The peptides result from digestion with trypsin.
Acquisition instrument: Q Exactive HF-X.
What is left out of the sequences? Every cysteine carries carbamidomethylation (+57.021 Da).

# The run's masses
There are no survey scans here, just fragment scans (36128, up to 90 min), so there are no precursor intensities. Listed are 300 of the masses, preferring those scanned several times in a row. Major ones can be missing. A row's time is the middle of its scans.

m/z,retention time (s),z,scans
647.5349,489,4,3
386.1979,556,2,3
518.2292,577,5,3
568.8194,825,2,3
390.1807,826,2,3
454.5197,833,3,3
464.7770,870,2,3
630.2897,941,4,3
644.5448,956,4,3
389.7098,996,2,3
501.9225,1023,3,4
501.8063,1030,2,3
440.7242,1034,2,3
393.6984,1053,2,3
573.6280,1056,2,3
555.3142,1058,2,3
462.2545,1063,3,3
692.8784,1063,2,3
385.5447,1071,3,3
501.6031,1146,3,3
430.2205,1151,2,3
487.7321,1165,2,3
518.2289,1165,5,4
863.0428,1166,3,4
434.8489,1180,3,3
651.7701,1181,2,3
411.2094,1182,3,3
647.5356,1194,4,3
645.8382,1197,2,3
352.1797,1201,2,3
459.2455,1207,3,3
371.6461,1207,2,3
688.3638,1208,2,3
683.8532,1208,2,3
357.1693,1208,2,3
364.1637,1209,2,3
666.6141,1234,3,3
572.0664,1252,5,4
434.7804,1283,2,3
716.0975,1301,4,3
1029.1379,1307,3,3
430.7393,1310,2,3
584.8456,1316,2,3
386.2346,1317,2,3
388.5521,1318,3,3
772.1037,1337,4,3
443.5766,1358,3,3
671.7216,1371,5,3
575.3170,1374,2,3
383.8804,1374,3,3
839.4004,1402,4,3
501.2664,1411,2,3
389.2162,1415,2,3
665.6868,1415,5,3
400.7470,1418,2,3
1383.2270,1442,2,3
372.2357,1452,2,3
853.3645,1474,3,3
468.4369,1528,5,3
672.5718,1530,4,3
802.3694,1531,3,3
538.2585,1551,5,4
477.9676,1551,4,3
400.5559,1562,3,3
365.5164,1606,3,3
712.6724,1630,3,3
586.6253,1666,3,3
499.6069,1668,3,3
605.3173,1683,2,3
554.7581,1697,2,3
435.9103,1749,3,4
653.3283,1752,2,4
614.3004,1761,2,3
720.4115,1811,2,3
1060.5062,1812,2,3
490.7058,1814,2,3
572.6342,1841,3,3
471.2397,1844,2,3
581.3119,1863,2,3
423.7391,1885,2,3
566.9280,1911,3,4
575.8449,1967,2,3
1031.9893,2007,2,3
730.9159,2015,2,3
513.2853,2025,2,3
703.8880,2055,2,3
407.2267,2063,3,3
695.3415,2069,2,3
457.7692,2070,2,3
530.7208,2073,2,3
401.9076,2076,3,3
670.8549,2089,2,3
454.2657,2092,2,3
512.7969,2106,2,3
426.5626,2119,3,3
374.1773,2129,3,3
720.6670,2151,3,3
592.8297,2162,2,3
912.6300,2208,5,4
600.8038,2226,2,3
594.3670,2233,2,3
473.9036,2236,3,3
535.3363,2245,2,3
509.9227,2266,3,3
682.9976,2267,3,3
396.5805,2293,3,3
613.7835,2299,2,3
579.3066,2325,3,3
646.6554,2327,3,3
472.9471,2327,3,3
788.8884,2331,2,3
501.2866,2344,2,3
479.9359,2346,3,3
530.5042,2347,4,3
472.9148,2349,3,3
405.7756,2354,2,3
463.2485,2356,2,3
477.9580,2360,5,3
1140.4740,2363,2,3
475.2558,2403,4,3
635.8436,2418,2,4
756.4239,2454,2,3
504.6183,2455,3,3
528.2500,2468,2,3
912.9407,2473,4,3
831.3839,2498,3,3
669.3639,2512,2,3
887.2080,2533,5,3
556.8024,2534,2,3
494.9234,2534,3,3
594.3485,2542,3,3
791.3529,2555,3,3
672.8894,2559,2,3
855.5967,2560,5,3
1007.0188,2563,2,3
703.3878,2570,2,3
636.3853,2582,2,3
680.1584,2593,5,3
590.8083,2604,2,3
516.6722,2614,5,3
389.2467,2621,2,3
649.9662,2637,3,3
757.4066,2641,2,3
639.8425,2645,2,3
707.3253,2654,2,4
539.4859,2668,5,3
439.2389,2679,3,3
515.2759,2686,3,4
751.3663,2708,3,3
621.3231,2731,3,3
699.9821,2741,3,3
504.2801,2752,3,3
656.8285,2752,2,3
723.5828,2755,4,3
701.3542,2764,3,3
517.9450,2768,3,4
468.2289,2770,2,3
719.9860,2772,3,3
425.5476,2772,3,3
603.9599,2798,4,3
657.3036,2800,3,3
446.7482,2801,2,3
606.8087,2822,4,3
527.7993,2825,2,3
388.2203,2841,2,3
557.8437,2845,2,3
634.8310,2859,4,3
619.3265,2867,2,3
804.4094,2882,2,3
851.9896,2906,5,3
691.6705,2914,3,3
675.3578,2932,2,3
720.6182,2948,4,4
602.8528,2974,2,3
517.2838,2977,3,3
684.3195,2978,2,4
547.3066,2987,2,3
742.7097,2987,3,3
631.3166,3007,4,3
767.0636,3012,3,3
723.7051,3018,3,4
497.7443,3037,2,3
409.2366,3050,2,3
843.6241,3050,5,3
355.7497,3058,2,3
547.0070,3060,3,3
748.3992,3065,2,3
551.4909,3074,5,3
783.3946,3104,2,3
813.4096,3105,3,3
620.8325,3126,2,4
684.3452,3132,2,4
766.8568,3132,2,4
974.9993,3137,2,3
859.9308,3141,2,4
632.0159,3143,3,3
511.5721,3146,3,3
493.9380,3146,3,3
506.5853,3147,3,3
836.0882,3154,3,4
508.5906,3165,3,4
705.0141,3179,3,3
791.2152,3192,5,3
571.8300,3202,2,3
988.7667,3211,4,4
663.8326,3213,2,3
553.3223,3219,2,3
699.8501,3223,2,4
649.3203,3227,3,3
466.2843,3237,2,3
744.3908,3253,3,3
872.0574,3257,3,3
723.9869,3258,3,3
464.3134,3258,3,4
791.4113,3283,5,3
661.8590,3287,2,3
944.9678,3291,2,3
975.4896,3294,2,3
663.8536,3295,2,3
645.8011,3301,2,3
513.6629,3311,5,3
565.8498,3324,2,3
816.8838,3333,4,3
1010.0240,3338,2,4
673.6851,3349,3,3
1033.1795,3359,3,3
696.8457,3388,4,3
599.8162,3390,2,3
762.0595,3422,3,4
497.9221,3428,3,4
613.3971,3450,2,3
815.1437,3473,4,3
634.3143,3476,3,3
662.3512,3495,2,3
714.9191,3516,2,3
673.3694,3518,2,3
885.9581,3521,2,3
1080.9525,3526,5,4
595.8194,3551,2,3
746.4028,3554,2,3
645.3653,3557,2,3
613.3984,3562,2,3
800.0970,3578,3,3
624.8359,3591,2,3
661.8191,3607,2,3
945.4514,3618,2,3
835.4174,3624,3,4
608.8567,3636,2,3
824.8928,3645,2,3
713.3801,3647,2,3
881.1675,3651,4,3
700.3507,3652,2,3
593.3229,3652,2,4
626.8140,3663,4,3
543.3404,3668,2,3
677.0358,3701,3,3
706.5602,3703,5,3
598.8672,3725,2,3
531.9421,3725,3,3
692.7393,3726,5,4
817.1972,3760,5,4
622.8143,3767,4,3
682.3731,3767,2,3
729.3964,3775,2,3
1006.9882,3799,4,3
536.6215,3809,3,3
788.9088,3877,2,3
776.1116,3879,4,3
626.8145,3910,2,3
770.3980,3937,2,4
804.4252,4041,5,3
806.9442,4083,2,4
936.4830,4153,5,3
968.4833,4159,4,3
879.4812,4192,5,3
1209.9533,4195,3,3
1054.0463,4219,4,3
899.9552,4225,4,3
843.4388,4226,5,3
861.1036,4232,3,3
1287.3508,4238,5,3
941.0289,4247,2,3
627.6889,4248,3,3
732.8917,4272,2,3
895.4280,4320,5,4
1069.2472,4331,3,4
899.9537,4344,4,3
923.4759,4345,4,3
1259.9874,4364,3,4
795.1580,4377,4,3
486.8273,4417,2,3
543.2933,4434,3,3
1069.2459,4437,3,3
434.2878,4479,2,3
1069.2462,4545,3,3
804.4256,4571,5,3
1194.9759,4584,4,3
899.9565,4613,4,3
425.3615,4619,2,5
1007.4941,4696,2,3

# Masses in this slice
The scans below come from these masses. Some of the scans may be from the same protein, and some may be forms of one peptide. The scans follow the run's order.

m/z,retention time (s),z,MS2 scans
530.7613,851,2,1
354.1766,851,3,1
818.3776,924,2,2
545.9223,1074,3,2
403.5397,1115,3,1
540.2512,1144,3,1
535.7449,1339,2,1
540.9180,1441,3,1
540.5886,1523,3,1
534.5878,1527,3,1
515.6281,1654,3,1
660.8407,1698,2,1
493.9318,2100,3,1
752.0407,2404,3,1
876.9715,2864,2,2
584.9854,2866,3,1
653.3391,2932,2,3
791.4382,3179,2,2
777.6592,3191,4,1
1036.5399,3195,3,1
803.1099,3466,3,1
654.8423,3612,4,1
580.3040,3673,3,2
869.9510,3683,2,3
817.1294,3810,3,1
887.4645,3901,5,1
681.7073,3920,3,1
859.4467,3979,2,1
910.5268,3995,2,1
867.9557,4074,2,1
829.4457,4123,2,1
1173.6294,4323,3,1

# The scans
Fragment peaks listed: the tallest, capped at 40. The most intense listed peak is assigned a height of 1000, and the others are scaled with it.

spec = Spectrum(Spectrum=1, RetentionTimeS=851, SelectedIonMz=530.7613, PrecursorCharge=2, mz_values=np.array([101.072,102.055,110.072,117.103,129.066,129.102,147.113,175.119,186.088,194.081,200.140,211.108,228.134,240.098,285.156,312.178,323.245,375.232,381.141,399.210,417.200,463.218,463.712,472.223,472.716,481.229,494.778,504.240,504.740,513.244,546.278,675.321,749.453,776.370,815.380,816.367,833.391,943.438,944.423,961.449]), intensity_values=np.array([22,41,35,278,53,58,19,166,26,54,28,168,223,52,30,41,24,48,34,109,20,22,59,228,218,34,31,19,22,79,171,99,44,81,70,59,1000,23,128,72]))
Matches:
#1 VQGTEFSHR	secure
What each peak is:
- immonium Q, 101.07
- immonium E, 102.06
- immonium H, 110.07
- y1, 175.12
- int(QG), 186.09
- a2, 200.14
- b2-NH3, 211.11
- b2, 228.13
- b3, 285.16
- y2, 312.18
- y3, 399.21
- y7++, 417.20
- y8-H2O++, 472.22
- y8-NH3++, 472.72
- y8++, 481.23
- y4, 546.28
- y5, 675.32
- y6, 776.37
- y7-H2O, 815.38
- y7-NH3, 816.37
- y7, 833.39
- y8-H2O, 943.44
- y8-NH3, 944.42
- y8, 961.45

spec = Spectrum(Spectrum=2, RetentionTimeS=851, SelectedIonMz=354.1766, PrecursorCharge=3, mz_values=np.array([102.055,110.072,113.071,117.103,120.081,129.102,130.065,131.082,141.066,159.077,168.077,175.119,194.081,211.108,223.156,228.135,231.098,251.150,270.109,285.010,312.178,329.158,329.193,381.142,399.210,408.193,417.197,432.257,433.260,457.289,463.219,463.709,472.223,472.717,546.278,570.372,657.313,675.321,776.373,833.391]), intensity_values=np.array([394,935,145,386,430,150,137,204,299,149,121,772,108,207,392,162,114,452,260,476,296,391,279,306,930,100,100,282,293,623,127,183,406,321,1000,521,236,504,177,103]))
Same neutral mass as scan 1, at another charge and at about the same time. Shared peaks include scan 1's y1, y2, y3, y4, y5, y6, y7 and y7++.
Matches:
#1 VQGTEFSHR	secure
What each peak is:
- immonium E, 102.06
- immonium H, 110.07
- immonium F, 120.08
- int(GT-CO), 131.08
- int(GT-H2O), 141.07
- int(GT), 159.08
- y1, 175.12
- b2-NH3, 211.11
- b2, 228.14
- int(TE), 231.10
- y2, 312.18
- y5-H2O++, 329.16
- y3, 399.21
- y7-H2O++, 408.19
- y7++, 417.20
- y8-H2O++, 472.22
- y8-NH3++, 472.72
- y4, 546.28
- y5-H2O, 657.31
- y5, 675.32
- y6, 776.37
- y7, 833.39

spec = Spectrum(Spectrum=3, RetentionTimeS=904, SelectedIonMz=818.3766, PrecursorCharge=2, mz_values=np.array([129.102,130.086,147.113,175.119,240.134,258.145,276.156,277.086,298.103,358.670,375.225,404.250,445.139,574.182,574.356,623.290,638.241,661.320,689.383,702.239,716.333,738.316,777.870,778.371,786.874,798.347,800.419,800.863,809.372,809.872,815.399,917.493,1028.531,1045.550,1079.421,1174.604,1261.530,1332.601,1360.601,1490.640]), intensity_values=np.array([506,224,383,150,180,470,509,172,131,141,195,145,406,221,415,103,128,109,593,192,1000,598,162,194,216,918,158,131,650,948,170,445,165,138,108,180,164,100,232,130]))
Matches:
#1 EGEM[Oxidation]EQVENGLKEK	probable
What each peak is:
- y1-H2O, 129.10
- y1-NH3, 130.09
- y1, 147.11
- y2-H2O, 258.15
- y2, 276.16
- int(EM[Oxidation]), 277.09
- b3-H2O, 298.10
- y3, 404.25
- b4-H2O, 445.14
- b5-H2O, 574.18
- y5, 574.36
- b6-H2O, 702.24
- y7-NH3, 800.42
- precursor-H2O++, 809.37
- precursor-NH3++, 809.87
- b12, 1360.60

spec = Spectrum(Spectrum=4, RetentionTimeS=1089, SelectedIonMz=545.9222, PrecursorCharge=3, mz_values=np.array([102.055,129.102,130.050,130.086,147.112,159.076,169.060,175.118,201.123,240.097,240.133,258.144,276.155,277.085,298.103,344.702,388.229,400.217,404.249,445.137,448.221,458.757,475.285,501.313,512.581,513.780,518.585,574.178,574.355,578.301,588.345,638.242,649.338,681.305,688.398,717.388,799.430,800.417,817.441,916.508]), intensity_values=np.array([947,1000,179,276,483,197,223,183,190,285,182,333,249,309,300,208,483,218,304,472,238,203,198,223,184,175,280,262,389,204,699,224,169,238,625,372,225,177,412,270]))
The same neutral mass as scan 3, at another charge, but 3 min later. Shared peaks include that scan's y1, y2, y3 and y5.
Matches:
#1 EGEM[Oxidation]EQVENGLKEK	secure
What each peak is:
- a1, 102.06
- y1-H2O, 129.10
- y1-NH3, 130.09
- y1, 147.11
- a2, 159.08
- b2-H2O, 169.06
- y2-H2O, 258.14
- y2, 276.16
- int(EM[Oxidation]), 277.09
- b3-H2O, 298.10
- y6++, 344.70
- y7-H2O++, 400.22
- y3, 404.25
- b4-H2O, 445.14
- y8++, 458.76
- y9-H2O++, 513.78
- b5-H2O, 574.18
- y5, 574.36
- y10-H2O++, 578.30
- y6, 688.40
- y7-H2O, 799.43
- y7-NH3, 800.42
- y7, 817.44
- y8, 916.51

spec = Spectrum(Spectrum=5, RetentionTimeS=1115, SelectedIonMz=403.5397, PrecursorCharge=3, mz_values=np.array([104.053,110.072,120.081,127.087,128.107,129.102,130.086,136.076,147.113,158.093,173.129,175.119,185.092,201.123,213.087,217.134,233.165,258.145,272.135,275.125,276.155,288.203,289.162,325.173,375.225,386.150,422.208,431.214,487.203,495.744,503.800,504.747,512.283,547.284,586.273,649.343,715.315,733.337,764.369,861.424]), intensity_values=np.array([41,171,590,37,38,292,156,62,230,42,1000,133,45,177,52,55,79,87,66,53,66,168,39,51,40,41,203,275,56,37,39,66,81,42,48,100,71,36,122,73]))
Matches:
#1 SLFPDHHVEK	secure
What each peak is:
- immonium H, 110.07
- immonium F, 120.08
- y1-H2O, 129.10
- y1-NH3, 130.09
- y1, 147.11
- a2, 173.13
- int(PD-CO), 185.09
- b2, 201.12
- int(PD), 213.09
- y2-H2O, 258.15
- int(HH), 275.13
- y2, 276.16
- y5++, 325.17
- y3, 375.23
- y7-H2O++, 422.21
- y7++, 431.21
- int(PDHH), 487.20
- y8-H2O++, 495.74
- y8++, 504.75
- y4, 512.28
- int(PDHHV), 586.27
- y5, 649.34
- int(PDHHVE), 715.32
- y6, 764.37
- y7, 861.42

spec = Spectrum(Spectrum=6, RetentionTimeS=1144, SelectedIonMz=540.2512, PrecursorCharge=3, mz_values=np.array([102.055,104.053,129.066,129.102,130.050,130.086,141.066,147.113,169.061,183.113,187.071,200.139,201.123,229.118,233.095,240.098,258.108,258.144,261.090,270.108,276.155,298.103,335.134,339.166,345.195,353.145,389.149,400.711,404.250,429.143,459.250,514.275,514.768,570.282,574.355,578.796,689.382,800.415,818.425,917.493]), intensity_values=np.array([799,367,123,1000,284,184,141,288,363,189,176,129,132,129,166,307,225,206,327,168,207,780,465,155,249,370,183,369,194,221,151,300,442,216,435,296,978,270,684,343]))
Matches:
#1 EGEM[Oxidation]EQVEN[Ammonia-loss]GLKEK	uncertain
What each peak is:
- a1, 102.06
- immonium M, 104.05
- y1-H2O, 129.10
- y1-NH3, 130.09
- y1, 147.11
- b2-H2O, 169.06
- b2, 187.07
- int(VE-CO), 201.12
- int(VE), 229.12
- int(EQ-H2O), 240.10
- int(EQ), 258.11
- y2-H2O, 258.14
- y2, 276.16
- b3-H2O, 298.10
- y7++, 400.71
- y3, 404.25
- y9++, 514.28
- y10-NH3++, 570.28
- y5, 574.36
- y10++, 578.80
- y7, 800.42

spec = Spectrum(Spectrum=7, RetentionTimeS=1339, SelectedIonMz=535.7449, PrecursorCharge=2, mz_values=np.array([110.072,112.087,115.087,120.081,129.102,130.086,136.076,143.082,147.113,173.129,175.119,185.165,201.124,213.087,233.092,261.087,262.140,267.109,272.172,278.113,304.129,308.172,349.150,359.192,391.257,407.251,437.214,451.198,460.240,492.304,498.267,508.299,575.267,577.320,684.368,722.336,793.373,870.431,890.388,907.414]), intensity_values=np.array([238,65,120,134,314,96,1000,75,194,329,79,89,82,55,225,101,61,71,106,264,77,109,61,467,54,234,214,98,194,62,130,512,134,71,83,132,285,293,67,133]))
Matches:
#1 YNAFDTPDK	secure
What each peak is:
- immonium F, 120.08
- y1-H2O, 129.10
- y1-NH3, 130.09
- immonium Y, 136.08
- y1, 147.11
- int(PD), 213.09
- b2-NH3, 261.09
- y2, 262.14
- b2, 278.11
- b3, 349.15
- y3, 359.19
- y4, 460.24
- y5, 575.27
- y6, 722.34
- y7, 793.37
- y8-NH3, 890.39
- y8, 907.41

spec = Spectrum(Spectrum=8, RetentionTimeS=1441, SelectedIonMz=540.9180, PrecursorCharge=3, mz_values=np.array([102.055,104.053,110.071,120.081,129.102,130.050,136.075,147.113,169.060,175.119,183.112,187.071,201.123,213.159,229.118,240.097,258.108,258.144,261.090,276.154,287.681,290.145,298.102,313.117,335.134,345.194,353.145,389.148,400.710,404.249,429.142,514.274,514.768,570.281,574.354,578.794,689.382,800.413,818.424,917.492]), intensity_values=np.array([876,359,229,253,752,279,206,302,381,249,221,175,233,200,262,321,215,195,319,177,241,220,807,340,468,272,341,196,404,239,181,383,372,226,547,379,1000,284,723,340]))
Against scan 3, this peptide measures about 15.01 Da lighter. Recurring here: scan 3's y1, y2, y3 and y5.
Matches:
#1 EGEMEQVEN[Deamidated]GLKEK	secure
What each peak is:
- a1, 102.06
- immonium M, 104.05
- y1-H2O, 129.10
- y1, 147.11
- b2-H2O, 169.06
- b2, 187.07
- int(VE-CO), 201.12
- int(VE), 229.12
- int(EQ-H2O), 240.10
- int(EQ), 258.11
- y2-H2O, 258.14
- int(EM), 261.09
- y2, 276.15
- y5++, 287.68
- b3-H2O, 298.10
- y6++, 345.19
- int(MEQ), 389.15
- y7-H2O++, 400.71
- y3, 404.25
- b4-H2O, 429.14
- y9-H2O++, 514.27
- y9-NH3++, 514.77
- y5, 574.35
- y10-H2O++, 578.79
- y6, 689.38
- y7-H2O, 800.41
- y7, 818.42
- y8, 917.49

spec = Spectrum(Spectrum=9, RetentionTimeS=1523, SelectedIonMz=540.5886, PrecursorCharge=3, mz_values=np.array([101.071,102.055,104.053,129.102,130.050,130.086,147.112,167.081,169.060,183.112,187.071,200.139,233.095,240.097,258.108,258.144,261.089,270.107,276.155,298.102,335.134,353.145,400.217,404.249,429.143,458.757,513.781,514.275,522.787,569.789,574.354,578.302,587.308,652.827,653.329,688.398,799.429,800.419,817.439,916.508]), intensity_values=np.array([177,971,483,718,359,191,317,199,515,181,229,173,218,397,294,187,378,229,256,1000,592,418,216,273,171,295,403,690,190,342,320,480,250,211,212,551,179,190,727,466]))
Relative to scan 8, the neutral mass is about 0.99 Da lighter. The peaks in common include that scan's b2, y1, y2, y3 and y5. Shifted by that mass: that scan's y6 to 688.40, y7 to 817.44, y8 to 916.51.
Matches:
#1 EGEMEQVENGLKEK	secure
What each peak is:
- immonium Q, 101.07
- a1, 102.06
- immonium M, 104.05
- y1-H2O, 129.10
- y1-NH3, 130.09
- y1, 147.11
- b2-H2O, 169.06
- b2, 187.07
- int(EM-CO), 233.10
- int(EQ-H2O), 240.10
- int(EQ), 258.11
- y2-H2O, 258.14
- int(EM), 261.09
- y2, 276.16
- b3-H2O, 298.10
- y7-H2O++, 400.22
- y3, 404.25
- b4-H2O, 429.14
- y8++, 458.76
- y9-H2O++, 513.78
- y9-NH3++, 514.28
- y9++, 522.79
- y5, 574.35
- y10-H2O++, 578.30
- y10++, 587.31
- y11++, 652.83
- y11++ isotope, 653.33
- y6, 688.40
- y7-H2O, 799.43
- y7-NH3, 800.42
- y7, 817.44
- y8, 916.51

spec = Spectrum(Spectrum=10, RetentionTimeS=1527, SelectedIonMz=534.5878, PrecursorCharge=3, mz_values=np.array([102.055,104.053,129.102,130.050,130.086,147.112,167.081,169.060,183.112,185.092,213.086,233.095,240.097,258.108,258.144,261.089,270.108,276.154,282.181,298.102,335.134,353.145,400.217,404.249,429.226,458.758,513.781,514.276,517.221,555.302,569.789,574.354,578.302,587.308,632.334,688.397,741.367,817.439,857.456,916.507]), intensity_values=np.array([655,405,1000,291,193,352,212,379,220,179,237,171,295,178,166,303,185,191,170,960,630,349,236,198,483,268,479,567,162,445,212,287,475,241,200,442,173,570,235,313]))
Matches:
#1 EGEME[Dehydrated]QVENGLKEK	uncertain
#2 EGE[Dehydrated]MEQVENGLKEK	outside chance
#3 E[Dehydrated]GEMEQVENGLKEK	outside chance
The doubt is over which residue is modified.
What each peak is (first sequence):
- a1, 102.06
- immonium M, 104.05
- y1-H2O, 129.10
- y1-NH3, 130.09
- y1, 147.11
- b2-H2O, 169.06
- int(EM-CO), 233.10
- int(E[Dehydrated]Q), 240.10
- y2-H2O, 258.14
- int(EM), 261.09
- y2, 276.15
- b3-H2O, 298.10
- y7-H2O++, 400.22
- y3, 404.25
- y8++, 458.76
- y9-H2O++, 513.78
- y9-NH3++, 514.28
- y10-NH3++, 569.79
- y5, 574.35
- y10++, 578.30
- y6, 688.40
- y7, 817.44
- y8, 916.51

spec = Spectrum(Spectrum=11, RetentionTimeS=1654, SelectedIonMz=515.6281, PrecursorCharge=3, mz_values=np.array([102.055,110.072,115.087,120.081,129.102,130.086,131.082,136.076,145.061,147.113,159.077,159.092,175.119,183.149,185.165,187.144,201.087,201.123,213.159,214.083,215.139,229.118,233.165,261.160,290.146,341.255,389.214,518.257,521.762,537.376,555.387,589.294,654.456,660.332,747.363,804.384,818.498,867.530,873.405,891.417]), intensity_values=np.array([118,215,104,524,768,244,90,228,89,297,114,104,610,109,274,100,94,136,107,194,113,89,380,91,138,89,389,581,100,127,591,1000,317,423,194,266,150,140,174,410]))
Matches:
#1 KIVTLVSGSAAEVDR	secure
What each peak is:
- immonium E, 102.06
- int(SA-CO), 131.08
- int(SG), 145.06
- int(SA), 159.08
- y1, 175.12
- int(IV-CO), 185.17
- int(TL-CO), 187.14
- int(AE), 201.09
- int(VT), 201.12
- int(IV), 213.16
- int(TL), 215.14
- int(EV), 229.12
- y2, 290.15
- b3, 341.26
- y3, 389.21
- y4, 518.26
- b5-H2O, 537.38
- b5, 555.39
- y5, 589.29
- b6, 654.46
- y6, 660.33
- y7, 747.36
- y8, 804.38
- b9-H2O, 867.53
- y9-H2O, 873.41
- y9, 891.42

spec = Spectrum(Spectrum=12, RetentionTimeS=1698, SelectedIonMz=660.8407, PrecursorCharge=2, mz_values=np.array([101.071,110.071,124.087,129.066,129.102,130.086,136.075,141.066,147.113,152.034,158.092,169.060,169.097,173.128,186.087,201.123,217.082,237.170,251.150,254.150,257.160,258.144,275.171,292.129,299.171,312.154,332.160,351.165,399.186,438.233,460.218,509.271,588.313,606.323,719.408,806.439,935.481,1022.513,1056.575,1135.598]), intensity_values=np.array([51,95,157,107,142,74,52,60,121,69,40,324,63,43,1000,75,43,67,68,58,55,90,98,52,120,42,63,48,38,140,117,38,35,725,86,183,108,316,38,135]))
Matches:
#1 GQLSESLPAYQK	secure
What each peak is:
- immonium Q, 101.07
- y1-H2O, 129.10
- y1-NH3, 130.09
- immonium Y, 136.08
- y1, 147.11
- a2, 158.09
- b2-NH3, 169.06
- int(PA), 169.10
- int(LS-CO), 173.13
- b2, 186.09
- int(LS), 201.12
- int(SE), 217.08
- y2-H2O, 257.16
- y2-NH3, 258.14
- y2, 275.17
- int(YQ), 292.13
- b3, 299.17
- int(PAY), 332.16
- y3, 438.23
- int(PAYQ), 460.22
- y4, 509.27
- y5, 606.32
- y6, 719.41
- y7, 806.44
- y8, 935.48
- y9, 1022.51
- y10, 1135.60

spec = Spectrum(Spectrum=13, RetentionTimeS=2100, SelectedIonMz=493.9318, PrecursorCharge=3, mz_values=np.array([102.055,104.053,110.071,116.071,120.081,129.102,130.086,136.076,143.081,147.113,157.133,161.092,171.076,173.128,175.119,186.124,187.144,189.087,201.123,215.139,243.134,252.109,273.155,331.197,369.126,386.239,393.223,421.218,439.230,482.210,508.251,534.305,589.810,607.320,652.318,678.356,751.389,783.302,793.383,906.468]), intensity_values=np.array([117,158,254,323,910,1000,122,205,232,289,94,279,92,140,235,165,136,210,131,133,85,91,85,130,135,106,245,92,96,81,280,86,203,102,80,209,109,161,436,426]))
Matches:
#1 STLSGKLDAVDFAR	secure
What each peak is:
- immonium F, 120.08
- a2, 161.09
- b2-H2O, 171.08
- int(LS-CO), 173.13
- y1, 175.12
- int(GK), 186.12
- int(TL-CO), 187.14
- b2, 189.09
- int(LS), 201.12
- int(TL), 215.14
- int(SGK), 273.16
- int(LSGK), 386.24
- y3, 393.22
- y4, 508.25
- y11++, 589.81
- y5, 607.32
- y6, 678.36
- y7, 793.38
- y8, 906.47

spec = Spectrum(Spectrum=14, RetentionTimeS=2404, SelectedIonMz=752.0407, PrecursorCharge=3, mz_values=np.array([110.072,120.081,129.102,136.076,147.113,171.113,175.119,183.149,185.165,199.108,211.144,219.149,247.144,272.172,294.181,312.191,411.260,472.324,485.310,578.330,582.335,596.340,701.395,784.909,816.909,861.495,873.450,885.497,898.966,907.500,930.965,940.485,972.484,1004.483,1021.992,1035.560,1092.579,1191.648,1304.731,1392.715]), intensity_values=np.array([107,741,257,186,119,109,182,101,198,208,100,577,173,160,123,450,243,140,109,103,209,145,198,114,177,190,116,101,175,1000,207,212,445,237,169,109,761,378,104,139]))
Matches:
#1 FVM[Oxidation]DIQDRGM[Oxidation]TNINDALLR	probable
What each peak is:
- immonium F, 120.08
- y1, 175.12
- a2, 219.15
- b2, 247.14
- y5++, 294.18
- y4, 472.32
- y6, 701.40
- y14-CH4SO++, 784.91
- y14++, 816.91
- y15++, 873.45
- y16-CH4SO++, 898.97
- y16++, 930.97
- y17-CH4SO++, 972.48
- y17++, 1004.48

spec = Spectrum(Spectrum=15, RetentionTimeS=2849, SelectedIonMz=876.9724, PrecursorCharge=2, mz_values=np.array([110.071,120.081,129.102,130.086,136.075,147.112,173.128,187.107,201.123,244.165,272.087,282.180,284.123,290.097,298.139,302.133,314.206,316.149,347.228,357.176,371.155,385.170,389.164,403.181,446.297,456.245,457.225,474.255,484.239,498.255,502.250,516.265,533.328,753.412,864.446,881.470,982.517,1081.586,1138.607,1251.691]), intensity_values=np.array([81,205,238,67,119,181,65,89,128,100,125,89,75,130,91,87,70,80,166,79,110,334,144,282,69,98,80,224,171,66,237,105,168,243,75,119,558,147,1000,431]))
Matches:
#1 VSDSLIGVTQGYSVTVK	secure
What each peak is:
- y1-H2O, 129.10
- y1-NH3, 130.09
- immonium Y, 136.08
- y1, 147.11
- int(SL-CO), 173.13
- b2, 187.11
- int(SL), 201.12
- int(SDS-H2O), 272.09
- b3-H2O, 284.12
- int(SDS), 290.10
- int(DSL-H2O), 298.14
- b3, 302.13
- int(SLI), 314.21
- int(DSL), 316.15
- y3, 347.23
- b4-H2O, 371.16
- b4, 389.16
- int(SDSL), 403.18
- y4, 446.30
- a5, 474.26
- b5-H2O, 484.24
- b5, 502.25
- y5, 533.33
- y7, 753.41
- y8-NH3, 864.45
- y8, 881.47
- y9, 982.52
- y10, 1081.59
- y11, 1138.61
- y12, 1251.69

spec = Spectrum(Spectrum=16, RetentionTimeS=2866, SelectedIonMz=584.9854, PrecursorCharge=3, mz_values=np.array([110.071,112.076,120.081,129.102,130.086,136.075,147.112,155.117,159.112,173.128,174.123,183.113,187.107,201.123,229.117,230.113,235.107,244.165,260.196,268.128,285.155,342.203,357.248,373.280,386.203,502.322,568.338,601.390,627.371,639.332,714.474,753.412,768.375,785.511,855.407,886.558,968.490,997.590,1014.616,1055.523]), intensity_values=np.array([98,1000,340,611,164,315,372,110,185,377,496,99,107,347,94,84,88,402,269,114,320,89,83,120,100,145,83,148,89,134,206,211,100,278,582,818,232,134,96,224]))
The same neutral mass as scan 15, in a different charge state and at about the same time. Recurring here: scan 15's b2, y1 and y7.
Matches:
#1 VSDSLIGVTQGYSVTVK	uncertain
What each peak is:
- y1-H2O, 129.10
- y1-NH3, 130.09
- immonium Y, 136.08
- y1, 147.11
- a2, 159.11
- b2, 187.11
- y7, 753.41
Another precursor seems to contribute: LSISETYDLK, 2+, precursor 584.81. Ions: b2 201.12, y2 260.20, y5 639.33, y6 768.38, y7 855.41, y8 968.49, y9 1055.52

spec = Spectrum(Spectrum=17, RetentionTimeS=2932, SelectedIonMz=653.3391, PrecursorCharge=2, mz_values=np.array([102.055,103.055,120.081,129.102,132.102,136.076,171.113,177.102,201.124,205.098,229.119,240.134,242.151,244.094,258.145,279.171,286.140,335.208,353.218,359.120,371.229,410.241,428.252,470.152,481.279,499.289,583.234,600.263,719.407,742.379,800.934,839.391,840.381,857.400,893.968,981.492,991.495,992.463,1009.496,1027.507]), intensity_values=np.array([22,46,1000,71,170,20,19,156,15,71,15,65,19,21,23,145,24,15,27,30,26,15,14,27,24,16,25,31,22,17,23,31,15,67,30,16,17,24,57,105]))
Matches:
#1 EKLQNEDLGFL	secure
What each peak is:
- a1, 102.06
- immonium F, 120.08
- y1, 132.10
- int(LG), 171.11
- int(GF-CO), 177.10
- int(DL-CO), 201.12
- int(GF), 205.10
- int(DL), 229.12
- b2-H2O, 240.13
- int(LQ), 242.15
- int(NE), 244.09
- b2, 258.15
- y2, 279.17
- int(DLG), 286.14
- b3-H2O, 353.22
- int(NED), 359.12
- b3, 371.23
- b4-H2O, 481.28
- b4, 499.29
- b6, 742.38
- b7-H2O, 839.39
- b7-NH3, 840.38
- b7, 857.40
- b9-H2O, 1009.50
- b9, 1027.51

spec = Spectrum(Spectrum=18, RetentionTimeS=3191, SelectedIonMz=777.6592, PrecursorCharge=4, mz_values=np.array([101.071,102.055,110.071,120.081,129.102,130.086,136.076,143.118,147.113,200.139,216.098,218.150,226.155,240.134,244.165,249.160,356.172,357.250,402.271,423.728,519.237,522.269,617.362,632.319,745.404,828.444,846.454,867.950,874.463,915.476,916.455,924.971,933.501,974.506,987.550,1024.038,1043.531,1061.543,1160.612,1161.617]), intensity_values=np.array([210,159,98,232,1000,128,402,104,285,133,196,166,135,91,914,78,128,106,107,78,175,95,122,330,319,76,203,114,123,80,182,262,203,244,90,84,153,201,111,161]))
Matches:
#1 FAHYIITSQVVNSADTAKEVSFNVEIPK	secure
What each peak is:
- immonium Q, 101.07
- immonium E, 102.06
- immonium H, 110.07
- immonium F, 120.08
- y1-H2O, 129.10
- y1-NH3, 130.09
- immonium Y, 136.08
- y1, 147.11
- int(AK), 200.14
- int(SQ), 216.10
- y2-H2O, 226.16
- y2, 244.17
- b3, 356.17
- y3, 357.25
- b7++, 423.73
- b4, 519.24
- b9-H2O++, 522.27
- b5, 632.32
- b6, 745.40
- b7-H2O, 828.44
- b7, 846.45
- y16++, 867.95
- b8-H2O, 915.48
- y17-NH3++, 916.46
- y17++, 924.97
- y18++, 974.51
- y19++, 1024.04
- b9-H2O, 1043.53
- b9, 1061.54
- b10, 1160.61
- y10, 1161.62

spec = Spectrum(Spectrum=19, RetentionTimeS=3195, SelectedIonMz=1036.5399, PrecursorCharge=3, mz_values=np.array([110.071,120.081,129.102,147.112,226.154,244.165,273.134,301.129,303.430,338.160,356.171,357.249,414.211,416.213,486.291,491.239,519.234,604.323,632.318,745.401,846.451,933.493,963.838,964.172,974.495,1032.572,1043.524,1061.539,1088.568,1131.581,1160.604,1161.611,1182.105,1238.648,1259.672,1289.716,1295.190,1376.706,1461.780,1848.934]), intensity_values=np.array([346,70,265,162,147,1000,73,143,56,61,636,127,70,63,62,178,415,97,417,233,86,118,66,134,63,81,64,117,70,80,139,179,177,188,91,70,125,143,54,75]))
Same neutral mass as scan 18, at another charge and at about the same time. Shared peaks include scan 18's b7, b9, b10, y1, y2, y3, y10 and y18++.
Matches:
#1 FAHYIITSQVVNSADTAKEVSFNVEIPK	secure
What each peak is:
- immonium H, 110.07
- immonium F, 120.08
- y1-H2O, 129.10
- y1, 147.11
- y2-H2O, 226.15
- y2, 244.17
- int(HY-CO), 273.13
- int(HY), 301.13
- b3-H2O, 338.16
- b3, 356.17
- y3, 357.25
- int(HYI), 414.21
- int(TSQV), 416.21
- y4, 486.29
- a4, 491.24
- b4, 519.23
- a5, 604.32
- b5, 632.32
- b6, 745.40
- b7, 846.45
- y26+++, 963.84
- y26+++ isotope, 964.17
- y18++, 974.50
- y9, 1032.57
- b9-H2O, 1043.52
- b9, 1061.54
- b21++, 1131.58
- b10, 1160.60
- y10, 1161.61
- y22++, 1182.11
- y23++, 1238.65
- b11, 1259.67
- y11, 1289.72
- y24++, 1295.19
- y13, 1461.78
- y17, 1848.93

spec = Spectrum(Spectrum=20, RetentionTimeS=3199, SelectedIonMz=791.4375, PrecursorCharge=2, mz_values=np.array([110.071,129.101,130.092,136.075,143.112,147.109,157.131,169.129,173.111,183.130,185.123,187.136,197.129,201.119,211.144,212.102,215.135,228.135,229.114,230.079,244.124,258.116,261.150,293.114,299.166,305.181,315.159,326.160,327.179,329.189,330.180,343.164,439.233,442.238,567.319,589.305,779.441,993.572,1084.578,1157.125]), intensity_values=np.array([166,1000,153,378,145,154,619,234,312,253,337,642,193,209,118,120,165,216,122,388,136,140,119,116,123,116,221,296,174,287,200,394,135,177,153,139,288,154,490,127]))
Matches:
#1 SLSGMLTLPLHVGEK	uncertain
What each peak is:
- immonium H, 110.07
- y1-H2O, 129.10
- b6, 589.31
- y7, 779.44
- y9, 993.57

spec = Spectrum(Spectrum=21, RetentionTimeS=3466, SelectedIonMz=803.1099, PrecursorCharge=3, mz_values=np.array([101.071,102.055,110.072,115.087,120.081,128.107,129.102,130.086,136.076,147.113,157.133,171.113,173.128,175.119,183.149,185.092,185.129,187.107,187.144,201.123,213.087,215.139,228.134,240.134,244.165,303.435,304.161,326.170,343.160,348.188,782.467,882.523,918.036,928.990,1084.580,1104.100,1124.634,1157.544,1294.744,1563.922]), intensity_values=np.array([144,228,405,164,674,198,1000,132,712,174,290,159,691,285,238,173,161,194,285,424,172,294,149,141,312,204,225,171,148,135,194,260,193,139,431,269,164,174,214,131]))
Matches:
#1 VTGDAEATVGLVAVDKAVHILNSK	probable
What each peak is:
- immonium E, 102.06
- immonium H, 110.07
- y1-H2O, 129.10
- y1-NH3, 130.09
- y1, 147.11
- a2, 173.13
- b2, 201.12
- b3-H2O, 240.13
- y3, 348.19
- y15++, 782.47
- y17++, 882.52
- y18++, 918.04
- y22++, 1104.10
- y10, 1124.63
- y12, 1294.74
- y15, 1563.92

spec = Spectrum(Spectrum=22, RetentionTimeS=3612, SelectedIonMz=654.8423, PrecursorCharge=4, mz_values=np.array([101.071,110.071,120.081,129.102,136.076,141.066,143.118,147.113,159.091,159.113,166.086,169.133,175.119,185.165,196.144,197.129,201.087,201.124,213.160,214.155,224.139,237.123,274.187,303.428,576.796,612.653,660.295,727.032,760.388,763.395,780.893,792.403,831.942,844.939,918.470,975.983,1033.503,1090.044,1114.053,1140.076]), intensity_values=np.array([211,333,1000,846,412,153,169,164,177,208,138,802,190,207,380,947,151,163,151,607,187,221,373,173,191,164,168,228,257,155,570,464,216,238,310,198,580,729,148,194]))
Matches:
#1 QLPVLDDFKTQVREYYFAEVR	probable
What each peak is:
- a1, 101.07
- immonium F, 120.08
- immonium Y, 136.08
- int(PV-CO), 169.13
- y1, 175.12
- int(VL-CO), 185.17
- int(PV), 197.13
- int(AE), 201.09
- int(VL), 213.16
- a2, 214.16
- b2-H2O, 224.14
- y2, 274.19
- y14+++, 612.65
- y17+++, 727.03
- b7-H2O, 763.40
- y12++, 780.89
- y19+++, 792.40
- y13++, 844.94
- y14++, 918.47
- y15++, 975.98
- y16++, 1033.50
- y17++, 1090.04

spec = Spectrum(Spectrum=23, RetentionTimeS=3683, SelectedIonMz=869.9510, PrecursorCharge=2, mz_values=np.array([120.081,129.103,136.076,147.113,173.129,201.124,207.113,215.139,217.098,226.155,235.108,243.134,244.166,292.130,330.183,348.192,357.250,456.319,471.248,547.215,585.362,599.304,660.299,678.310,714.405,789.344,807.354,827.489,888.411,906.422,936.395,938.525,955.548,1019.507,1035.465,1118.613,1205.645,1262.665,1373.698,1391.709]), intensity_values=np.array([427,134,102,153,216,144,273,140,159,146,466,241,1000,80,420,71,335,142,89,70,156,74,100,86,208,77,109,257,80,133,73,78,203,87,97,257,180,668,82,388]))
Matches:
#1 FSIEGSYQLEEVLPK	secure
What each peak is:
- immonium F, 120.08
- y1-H2O, 129.10
- immonium Y, 136.08
- y1, 147.11
- int(SI-CO), 173.13
- int(SI), 201.12
- a2, 207.11
- int(IE-CO), 215.14
- b2-H2O, 217.10
- y2-H2O, 226.16
- b2, 235.11
- int(IE), 243.13
- y2, 244.17
- int(YQ), 292.13
- b3-H2O, 330.18
- b3, 348.19
- y3, 357.25
- y4, 456.32
- int(LEEV), 471.25
- y5, 585.36
- y6, 714.41
- y7, 827.49
- y8-NH3, 938.53
- y8, 955.55
- y9, 1118.61
- y10, 1205.65
- y11, 1262.67
- y12-H2O, 1373.70
- y12, 1391.71

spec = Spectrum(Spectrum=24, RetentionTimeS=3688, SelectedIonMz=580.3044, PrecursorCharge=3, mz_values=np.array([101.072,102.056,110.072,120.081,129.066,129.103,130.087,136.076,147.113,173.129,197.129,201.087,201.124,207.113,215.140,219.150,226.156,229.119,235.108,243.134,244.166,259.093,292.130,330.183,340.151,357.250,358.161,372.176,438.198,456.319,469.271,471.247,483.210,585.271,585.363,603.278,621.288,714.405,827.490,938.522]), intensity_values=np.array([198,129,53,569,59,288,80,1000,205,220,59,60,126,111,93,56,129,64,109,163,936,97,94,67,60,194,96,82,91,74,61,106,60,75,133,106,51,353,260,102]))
Same neutral mass as scan 23, at another charge and at about the same time. Recurring here: scan 23's b2, y1, y2, y3, y4, y5, y6 and y7.
Matches:
#1 FSIEGSYQLEEVLPK	secure
What each peak is:
- immonium Q, 101.07
- immonium E, 102.06
- immonium F, 120.08
- y1-H2O, 129.10
- y1-NH3, 130.09
- immonium Y, 136.08
- y1, 147.11
- int(SI-CO), 173.13
- int(SI), 201.12
- a2, 207.11
- int(IE-CO), 215.14
- y2-H2O, 226.16
- int(EV), 229.12
- b2, 235.11
- int(IE), 243.13
- y2, 244.17
- int(EE), 259.09
- int(YQ), 292.13
- b3-H2O, 330.18
- int(EEV-H2O), 340.15
- y3, 357.25
- int(EEV), 358.16
- int(LEE), 372.18
- y4, 456.32
- y8-H2O++, 469.27
- int(LEEV), 471.25
- y5, 585.36
- b6-H2O, 603.28
- b6, 621.29
- y6, 714.41
- y7, 827.49
- y8-NH3, 938.52

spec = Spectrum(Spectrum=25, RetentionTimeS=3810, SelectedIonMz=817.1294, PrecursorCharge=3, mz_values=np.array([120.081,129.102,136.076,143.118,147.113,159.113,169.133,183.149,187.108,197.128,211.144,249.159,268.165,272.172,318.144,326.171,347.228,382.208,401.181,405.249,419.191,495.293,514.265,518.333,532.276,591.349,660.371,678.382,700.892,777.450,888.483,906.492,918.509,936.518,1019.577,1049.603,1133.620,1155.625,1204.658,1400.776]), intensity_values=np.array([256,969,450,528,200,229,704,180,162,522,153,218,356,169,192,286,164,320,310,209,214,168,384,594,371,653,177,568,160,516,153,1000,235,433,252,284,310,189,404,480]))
Matches:
#1 IYKIPGYTIPVANIEVSPFTVK	secure
What each peak is:
- immonium F, 120.08
- y1-H2O, 129.10
- immonium Y, 136.08
- y1, 147.11
- int(VS-CO), 159.11
- int(PV-CO), 169.13
- int(IP-CO), 183.15
- int(VS), 187.11
- int(PV), 197.13
- int(IP), 211.14
- a2, 249.16
- int(IPG), 268.17
- int(PGY), 318.14
- y3, 347.23
- int(PVAN), 382.21
- b3, 405.25
- int(PGYT), 419.19
- int(PVANI), 495.29
- b4, 518.33
- int(PGYTI), 532.28
- y5, 591.35
- y6-H2O, 660.37
- y6, 678.38
- y13++, 700.89
- y7, 777.45
- y8-H2O, 888.48
- y8, 906.49
- b8-H2O, 918.51
- b8, 936.52
- y9, 1019.58
- b9, 1049.60
- y10, 1133.62
- y11, 1204.66
- y13, 1400.78

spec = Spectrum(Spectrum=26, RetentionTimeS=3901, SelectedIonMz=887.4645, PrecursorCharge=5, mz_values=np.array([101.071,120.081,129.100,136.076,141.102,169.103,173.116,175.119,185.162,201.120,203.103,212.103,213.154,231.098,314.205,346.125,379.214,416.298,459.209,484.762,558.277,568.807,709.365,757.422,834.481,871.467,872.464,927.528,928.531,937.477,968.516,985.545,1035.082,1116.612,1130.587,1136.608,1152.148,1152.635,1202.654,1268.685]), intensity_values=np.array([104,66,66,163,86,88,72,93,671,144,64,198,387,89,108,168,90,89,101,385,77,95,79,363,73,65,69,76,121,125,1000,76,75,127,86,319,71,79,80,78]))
Matches:
#1 VLTEDIYQPRAPSAEVEMTAYVILAHVTAQPAPNPEDLKR	probable
What each peak is:
- immonium Q, 101.07
- immonium Y, 136.08
- y1, 175.12
- a2, 185.16
- int(TE-CO), 203.10
- int(PN), 212.10
- int(TE), 231.10
- b3, 314.21
- int(TED), 346.13
- y6++, 379.21
- y3, 416.30
- int(LTED), 459.21
- y8++, 484.76
- b5, 558.28
- y10++, 568.81
- y6, 757.42
- y7, 871.47
- y16++, 872.46
- y8, 968.52
- y18++, 985.55
- y19++, 1035.08
- y20++, 1116.61
- y10, 1136.61
- y22++, 1202.65

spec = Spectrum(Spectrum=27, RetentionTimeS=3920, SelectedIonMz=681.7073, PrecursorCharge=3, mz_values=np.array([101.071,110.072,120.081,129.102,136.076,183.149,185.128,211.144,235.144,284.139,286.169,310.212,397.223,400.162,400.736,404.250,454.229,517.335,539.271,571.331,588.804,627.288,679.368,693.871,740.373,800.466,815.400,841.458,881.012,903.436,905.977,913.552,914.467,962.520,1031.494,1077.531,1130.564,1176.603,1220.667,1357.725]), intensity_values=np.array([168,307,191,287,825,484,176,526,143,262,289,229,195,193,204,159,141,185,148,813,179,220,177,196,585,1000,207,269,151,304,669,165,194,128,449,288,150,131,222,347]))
Matches:
#1 DFHINLYQVLPWLKEK	secure
What each peak is:
- immonium Q, 101.07
- immonium H, 110.07
- immonium F, 120.08
- y1-H2O, 129.10
- immonium Y, 136.08
- int(LP-CO), 183.15
- int(LP), 211.14
- int(PW), 284.14
- int(VLP), 310.21
- int(LPW), 397.22
- b3, 400.16
- y6++, 400.74
- y3, 404.25
- y4, 517.34
- b5, 627.29
- b6, 740.37
- y6, 800.47
- b7, 903.44
- y7, 913.55
- b8, 1031.49
- b9, 1130.56
Another precursor seems to contribute: FRIVLLDESFHPLNELVPLVYVEDPKGNR, 5+, precursor 682.57. Ions: y5 571.33, y7 815.40, y8 914.47, y9 1077.53, y10 1176.60, b10 1220.67, b11 1357.73

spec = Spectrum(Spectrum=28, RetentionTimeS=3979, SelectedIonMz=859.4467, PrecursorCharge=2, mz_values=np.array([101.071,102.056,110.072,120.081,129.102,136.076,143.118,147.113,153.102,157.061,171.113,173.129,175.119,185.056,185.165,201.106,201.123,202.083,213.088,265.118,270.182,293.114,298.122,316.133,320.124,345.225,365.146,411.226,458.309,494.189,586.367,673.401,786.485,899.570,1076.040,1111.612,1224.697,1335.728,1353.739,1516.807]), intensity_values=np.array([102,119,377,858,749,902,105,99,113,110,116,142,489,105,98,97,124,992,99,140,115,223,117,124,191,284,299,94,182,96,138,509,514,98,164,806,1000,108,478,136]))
Matches:
#1 SNYELN[Ammonia-loss]DILSQLGIR	favoured
What each peak is:
- immonium Q, 101.07
- immonium E, 102.06
- immonium Y, 136.08
- int(LG-CO), 143.12
- int(LG), 171.11
- int(LS-CO), 173.13
- y1, 175.12
- b2-NH3, 185.06
- int(LS), 201.12
- b2, 202.08
- int(YE-CO), 265.12
- int(YE), 293.11
- y3, 345.23
- b3, 365.15
- y4, 458.31
- b4, 494.19
- y5, 586.37
- y6, 673.40
- y7, 786.49
- y8, 899.57
- y10, 1111.61
- y11, 1224.70
- y12-H2O, 1335.73
- y12, 1353.74
- y13, 1516.81

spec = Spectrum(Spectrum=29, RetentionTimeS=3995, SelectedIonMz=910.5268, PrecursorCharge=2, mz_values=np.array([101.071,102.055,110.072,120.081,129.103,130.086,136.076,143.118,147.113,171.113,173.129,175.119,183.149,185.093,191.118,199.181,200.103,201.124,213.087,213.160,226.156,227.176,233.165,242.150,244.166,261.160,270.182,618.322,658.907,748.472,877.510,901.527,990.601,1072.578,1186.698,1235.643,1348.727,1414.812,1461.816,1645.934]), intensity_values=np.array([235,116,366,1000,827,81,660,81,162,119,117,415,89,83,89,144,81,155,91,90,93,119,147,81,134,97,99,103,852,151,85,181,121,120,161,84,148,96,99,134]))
Matches:
#1 LFQDLGRLEYLLLAR	secure
What each peak is:
- immonium Q, 101.07
- immonium E, 102.06
- immonium F, 120.08
- immonium Y, 136.08
- int(LG-CO), 143.12
- int(LG), 171.11
- y1, 175.12
- int(LL-CO), 199.18
- int(LL), 227.18
- a2, 233.17
- b2, 261.16
- b10++, 618.32
- y11++, 658.91
- y6, 748.47
- y7, 877.51
- precursor-H2O++, 901.53
- y8, 990.60
- b9, 1072.58
- y10-NH3, 1186.70
- b10, 1235.64
- b11, 1348.73
- y12-NH3, 1414.81
- b12, 1461.82
- b14, 1645.93

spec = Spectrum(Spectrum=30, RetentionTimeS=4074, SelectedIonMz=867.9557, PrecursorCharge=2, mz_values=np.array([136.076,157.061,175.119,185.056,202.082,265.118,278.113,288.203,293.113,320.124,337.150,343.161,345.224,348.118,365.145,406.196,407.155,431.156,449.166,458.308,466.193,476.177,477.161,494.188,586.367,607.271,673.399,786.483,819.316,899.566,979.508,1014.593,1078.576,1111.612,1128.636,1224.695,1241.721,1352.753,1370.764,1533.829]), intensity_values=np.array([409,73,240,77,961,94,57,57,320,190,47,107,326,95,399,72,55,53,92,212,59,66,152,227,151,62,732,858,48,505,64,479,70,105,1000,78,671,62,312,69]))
Matches:
#1 SNYELNDILSQLGIR	secure
What each peak is:
- immonium Y, 136.08
- y1, 175.12
- b2-NH3, 185.06
- b2, 202.08
- int(YE-CO), 265.12
- int(NY), 278.11
- y2, 288.20
- int(YE), 293.11
- a3, 337.15
- int(LND), 343.16
- y3, 345.22
- b3-NH3, 348.12
- b3, 365.15
- int(YEL), 406.20
- int(NYE), 407.16
- y4, 458.31
- a4, 466.19
- b4-H2O, 476.18
- b4-NH3, 477.16
- b4, 494.19
- y5, 586.37
- b5, 607.27
- y6, 673.40
- y7, 786.48
- b7-NH3, 819.32
- y8, 899.57
- y9, 1014.59
- y10-NH3, 1111.61
- y10, 1128.64
- y11-NH3, 1224.70
- y11, 1241.72
- y12-H2O, 1352.75
- y12, 1370.76
- y13, 1533.83

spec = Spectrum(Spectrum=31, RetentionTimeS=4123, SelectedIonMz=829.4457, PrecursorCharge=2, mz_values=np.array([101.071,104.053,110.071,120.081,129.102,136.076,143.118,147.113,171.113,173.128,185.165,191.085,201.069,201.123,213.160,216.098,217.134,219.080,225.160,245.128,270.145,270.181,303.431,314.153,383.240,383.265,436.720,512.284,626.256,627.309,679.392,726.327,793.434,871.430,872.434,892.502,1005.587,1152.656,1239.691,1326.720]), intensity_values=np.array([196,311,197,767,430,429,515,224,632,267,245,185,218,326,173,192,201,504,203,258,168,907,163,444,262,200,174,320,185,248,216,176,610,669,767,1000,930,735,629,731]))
Matches:
#1 MSLSSFIVNRPFLF	secure
What each peak is:
- immonium M, 104.05
- immonium F, 120.08
- int(SL-CO), 173.13
- int(IV-CO), 185.17
- a2, 191.09
- b2-H2O, 201.07
- int(SL), 201.12
- int(IV), 213.16
- int(PF-CO), 217.13
- b2, 219.08
- int(PF), 245.13
- b3-H2O, 314.15
- y5, 679.39
- y6, 793.43
- y7, 892.50
- y8, 1005.59
- y9, 1152.66
- y10, 1239.69
- y11, 1326.72

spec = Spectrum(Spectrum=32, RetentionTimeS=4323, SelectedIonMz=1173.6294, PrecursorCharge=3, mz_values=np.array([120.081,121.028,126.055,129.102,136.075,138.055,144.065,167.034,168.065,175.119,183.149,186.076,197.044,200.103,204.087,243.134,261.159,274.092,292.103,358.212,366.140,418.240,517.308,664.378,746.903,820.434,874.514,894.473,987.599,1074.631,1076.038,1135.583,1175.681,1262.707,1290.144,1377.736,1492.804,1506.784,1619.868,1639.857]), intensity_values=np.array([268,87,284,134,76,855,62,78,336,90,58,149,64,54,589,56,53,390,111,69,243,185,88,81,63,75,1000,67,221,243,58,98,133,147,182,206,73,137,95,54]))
Matches:
#1 MSLSSFIVNRPFLFFILEDSTSLPLFVGSVR	secure
What each peak is:
- immonium F, 120.08
- y1, 175.12
- int(LE), 243.13
- int(FI), 261.16
- int(PFL), 358.21
- y4, 418.24
- y5, 517.31
- y6, 664.38
- b13++, 746.90
- b14++, 820.43
- y8, 874.51
- y9, 987.60
- y10, 1074.63
- b10, 1135.58
- y11, 1175.68
- y12, 1262.71
- y13, 1377.74
- b13, 1492.80
- y14, 1506.78
- y15, 1619.87
- b14, 1639.86

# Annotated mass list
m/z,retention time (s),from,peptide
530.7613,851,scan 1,VQGTEFSHR
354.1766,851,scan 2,VQGTEFSHR
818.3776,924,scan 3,EGEM[Oxidation]EQVENGLKEK
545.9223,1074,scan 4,EGEM[Oxidation]EQVENGLKEK
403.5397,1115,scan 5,SLFPDHHVEK
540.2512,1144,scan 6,EGEM[Oxidation]EQVEN[Ammonia-loss]GLKEK (only a guess)
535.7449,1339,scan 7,YNAFDTPDK
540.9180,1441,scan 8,EGEMEQVEN[Deamidated]GLKEK
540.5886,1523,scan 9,EGEMEQVENGLKEK
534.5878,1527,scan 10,EGEME[Dehydrated]QVENGLKEK (site uncertain)
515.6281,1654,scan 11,KIVTLVSGSAAEVDR
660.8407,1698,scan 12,GQLSESLPAYQK
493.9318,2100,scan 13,STLSGKLDAVDFAR
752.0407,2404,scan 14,FVM[Oxidation]DIQDRGM[Oxidation]TNINDALLR
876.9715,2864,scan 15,VSDSLIGVTQGYSVTVK
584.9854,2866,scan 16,VSDSLIGVTQGYSVTVK (uncertain)
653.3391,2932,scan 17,EKLQNEDLGFL
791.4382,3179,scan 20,SLSGMLTLPLHVGEK (uncertain)
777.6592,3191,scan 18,FAHYIITSQVVNSADTAKEVSFNVEIPK
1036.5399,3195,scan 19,FAHYIITSQVVNSADTAKEVSFNVEIPK
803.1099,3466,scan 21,VTGDAEATVGLVAVDKAVHILNSK
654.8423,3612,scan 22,QLPVLDDFKTQVREYYFAEVR
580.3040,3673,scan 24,FSIEGSYQLEEVLPK
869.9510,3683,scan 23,FSIEGSYQLEEVLPK
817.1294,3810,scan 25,IYKIPGYTIPVANIEVSPFTVK
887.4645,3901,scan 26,VLTEDIYQPRAPSAEVEMTAYVILAHVTAQPAPNPEDLKR
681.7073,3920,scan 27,DFHINLYQVLPWLKEK
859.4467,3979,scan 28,SNYELN[Ammonia-loss]DILSQLGIR (uncertain)
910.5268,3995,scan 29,LFQDLGRLEYLLLAR
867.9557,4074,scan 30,SNYELNDILSQLGIR
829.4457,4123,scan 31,MSLSSFIVNRPFLF
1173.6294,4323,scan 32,MSLSSFIVNRPFLFFILEDSTSLPLFVGSVR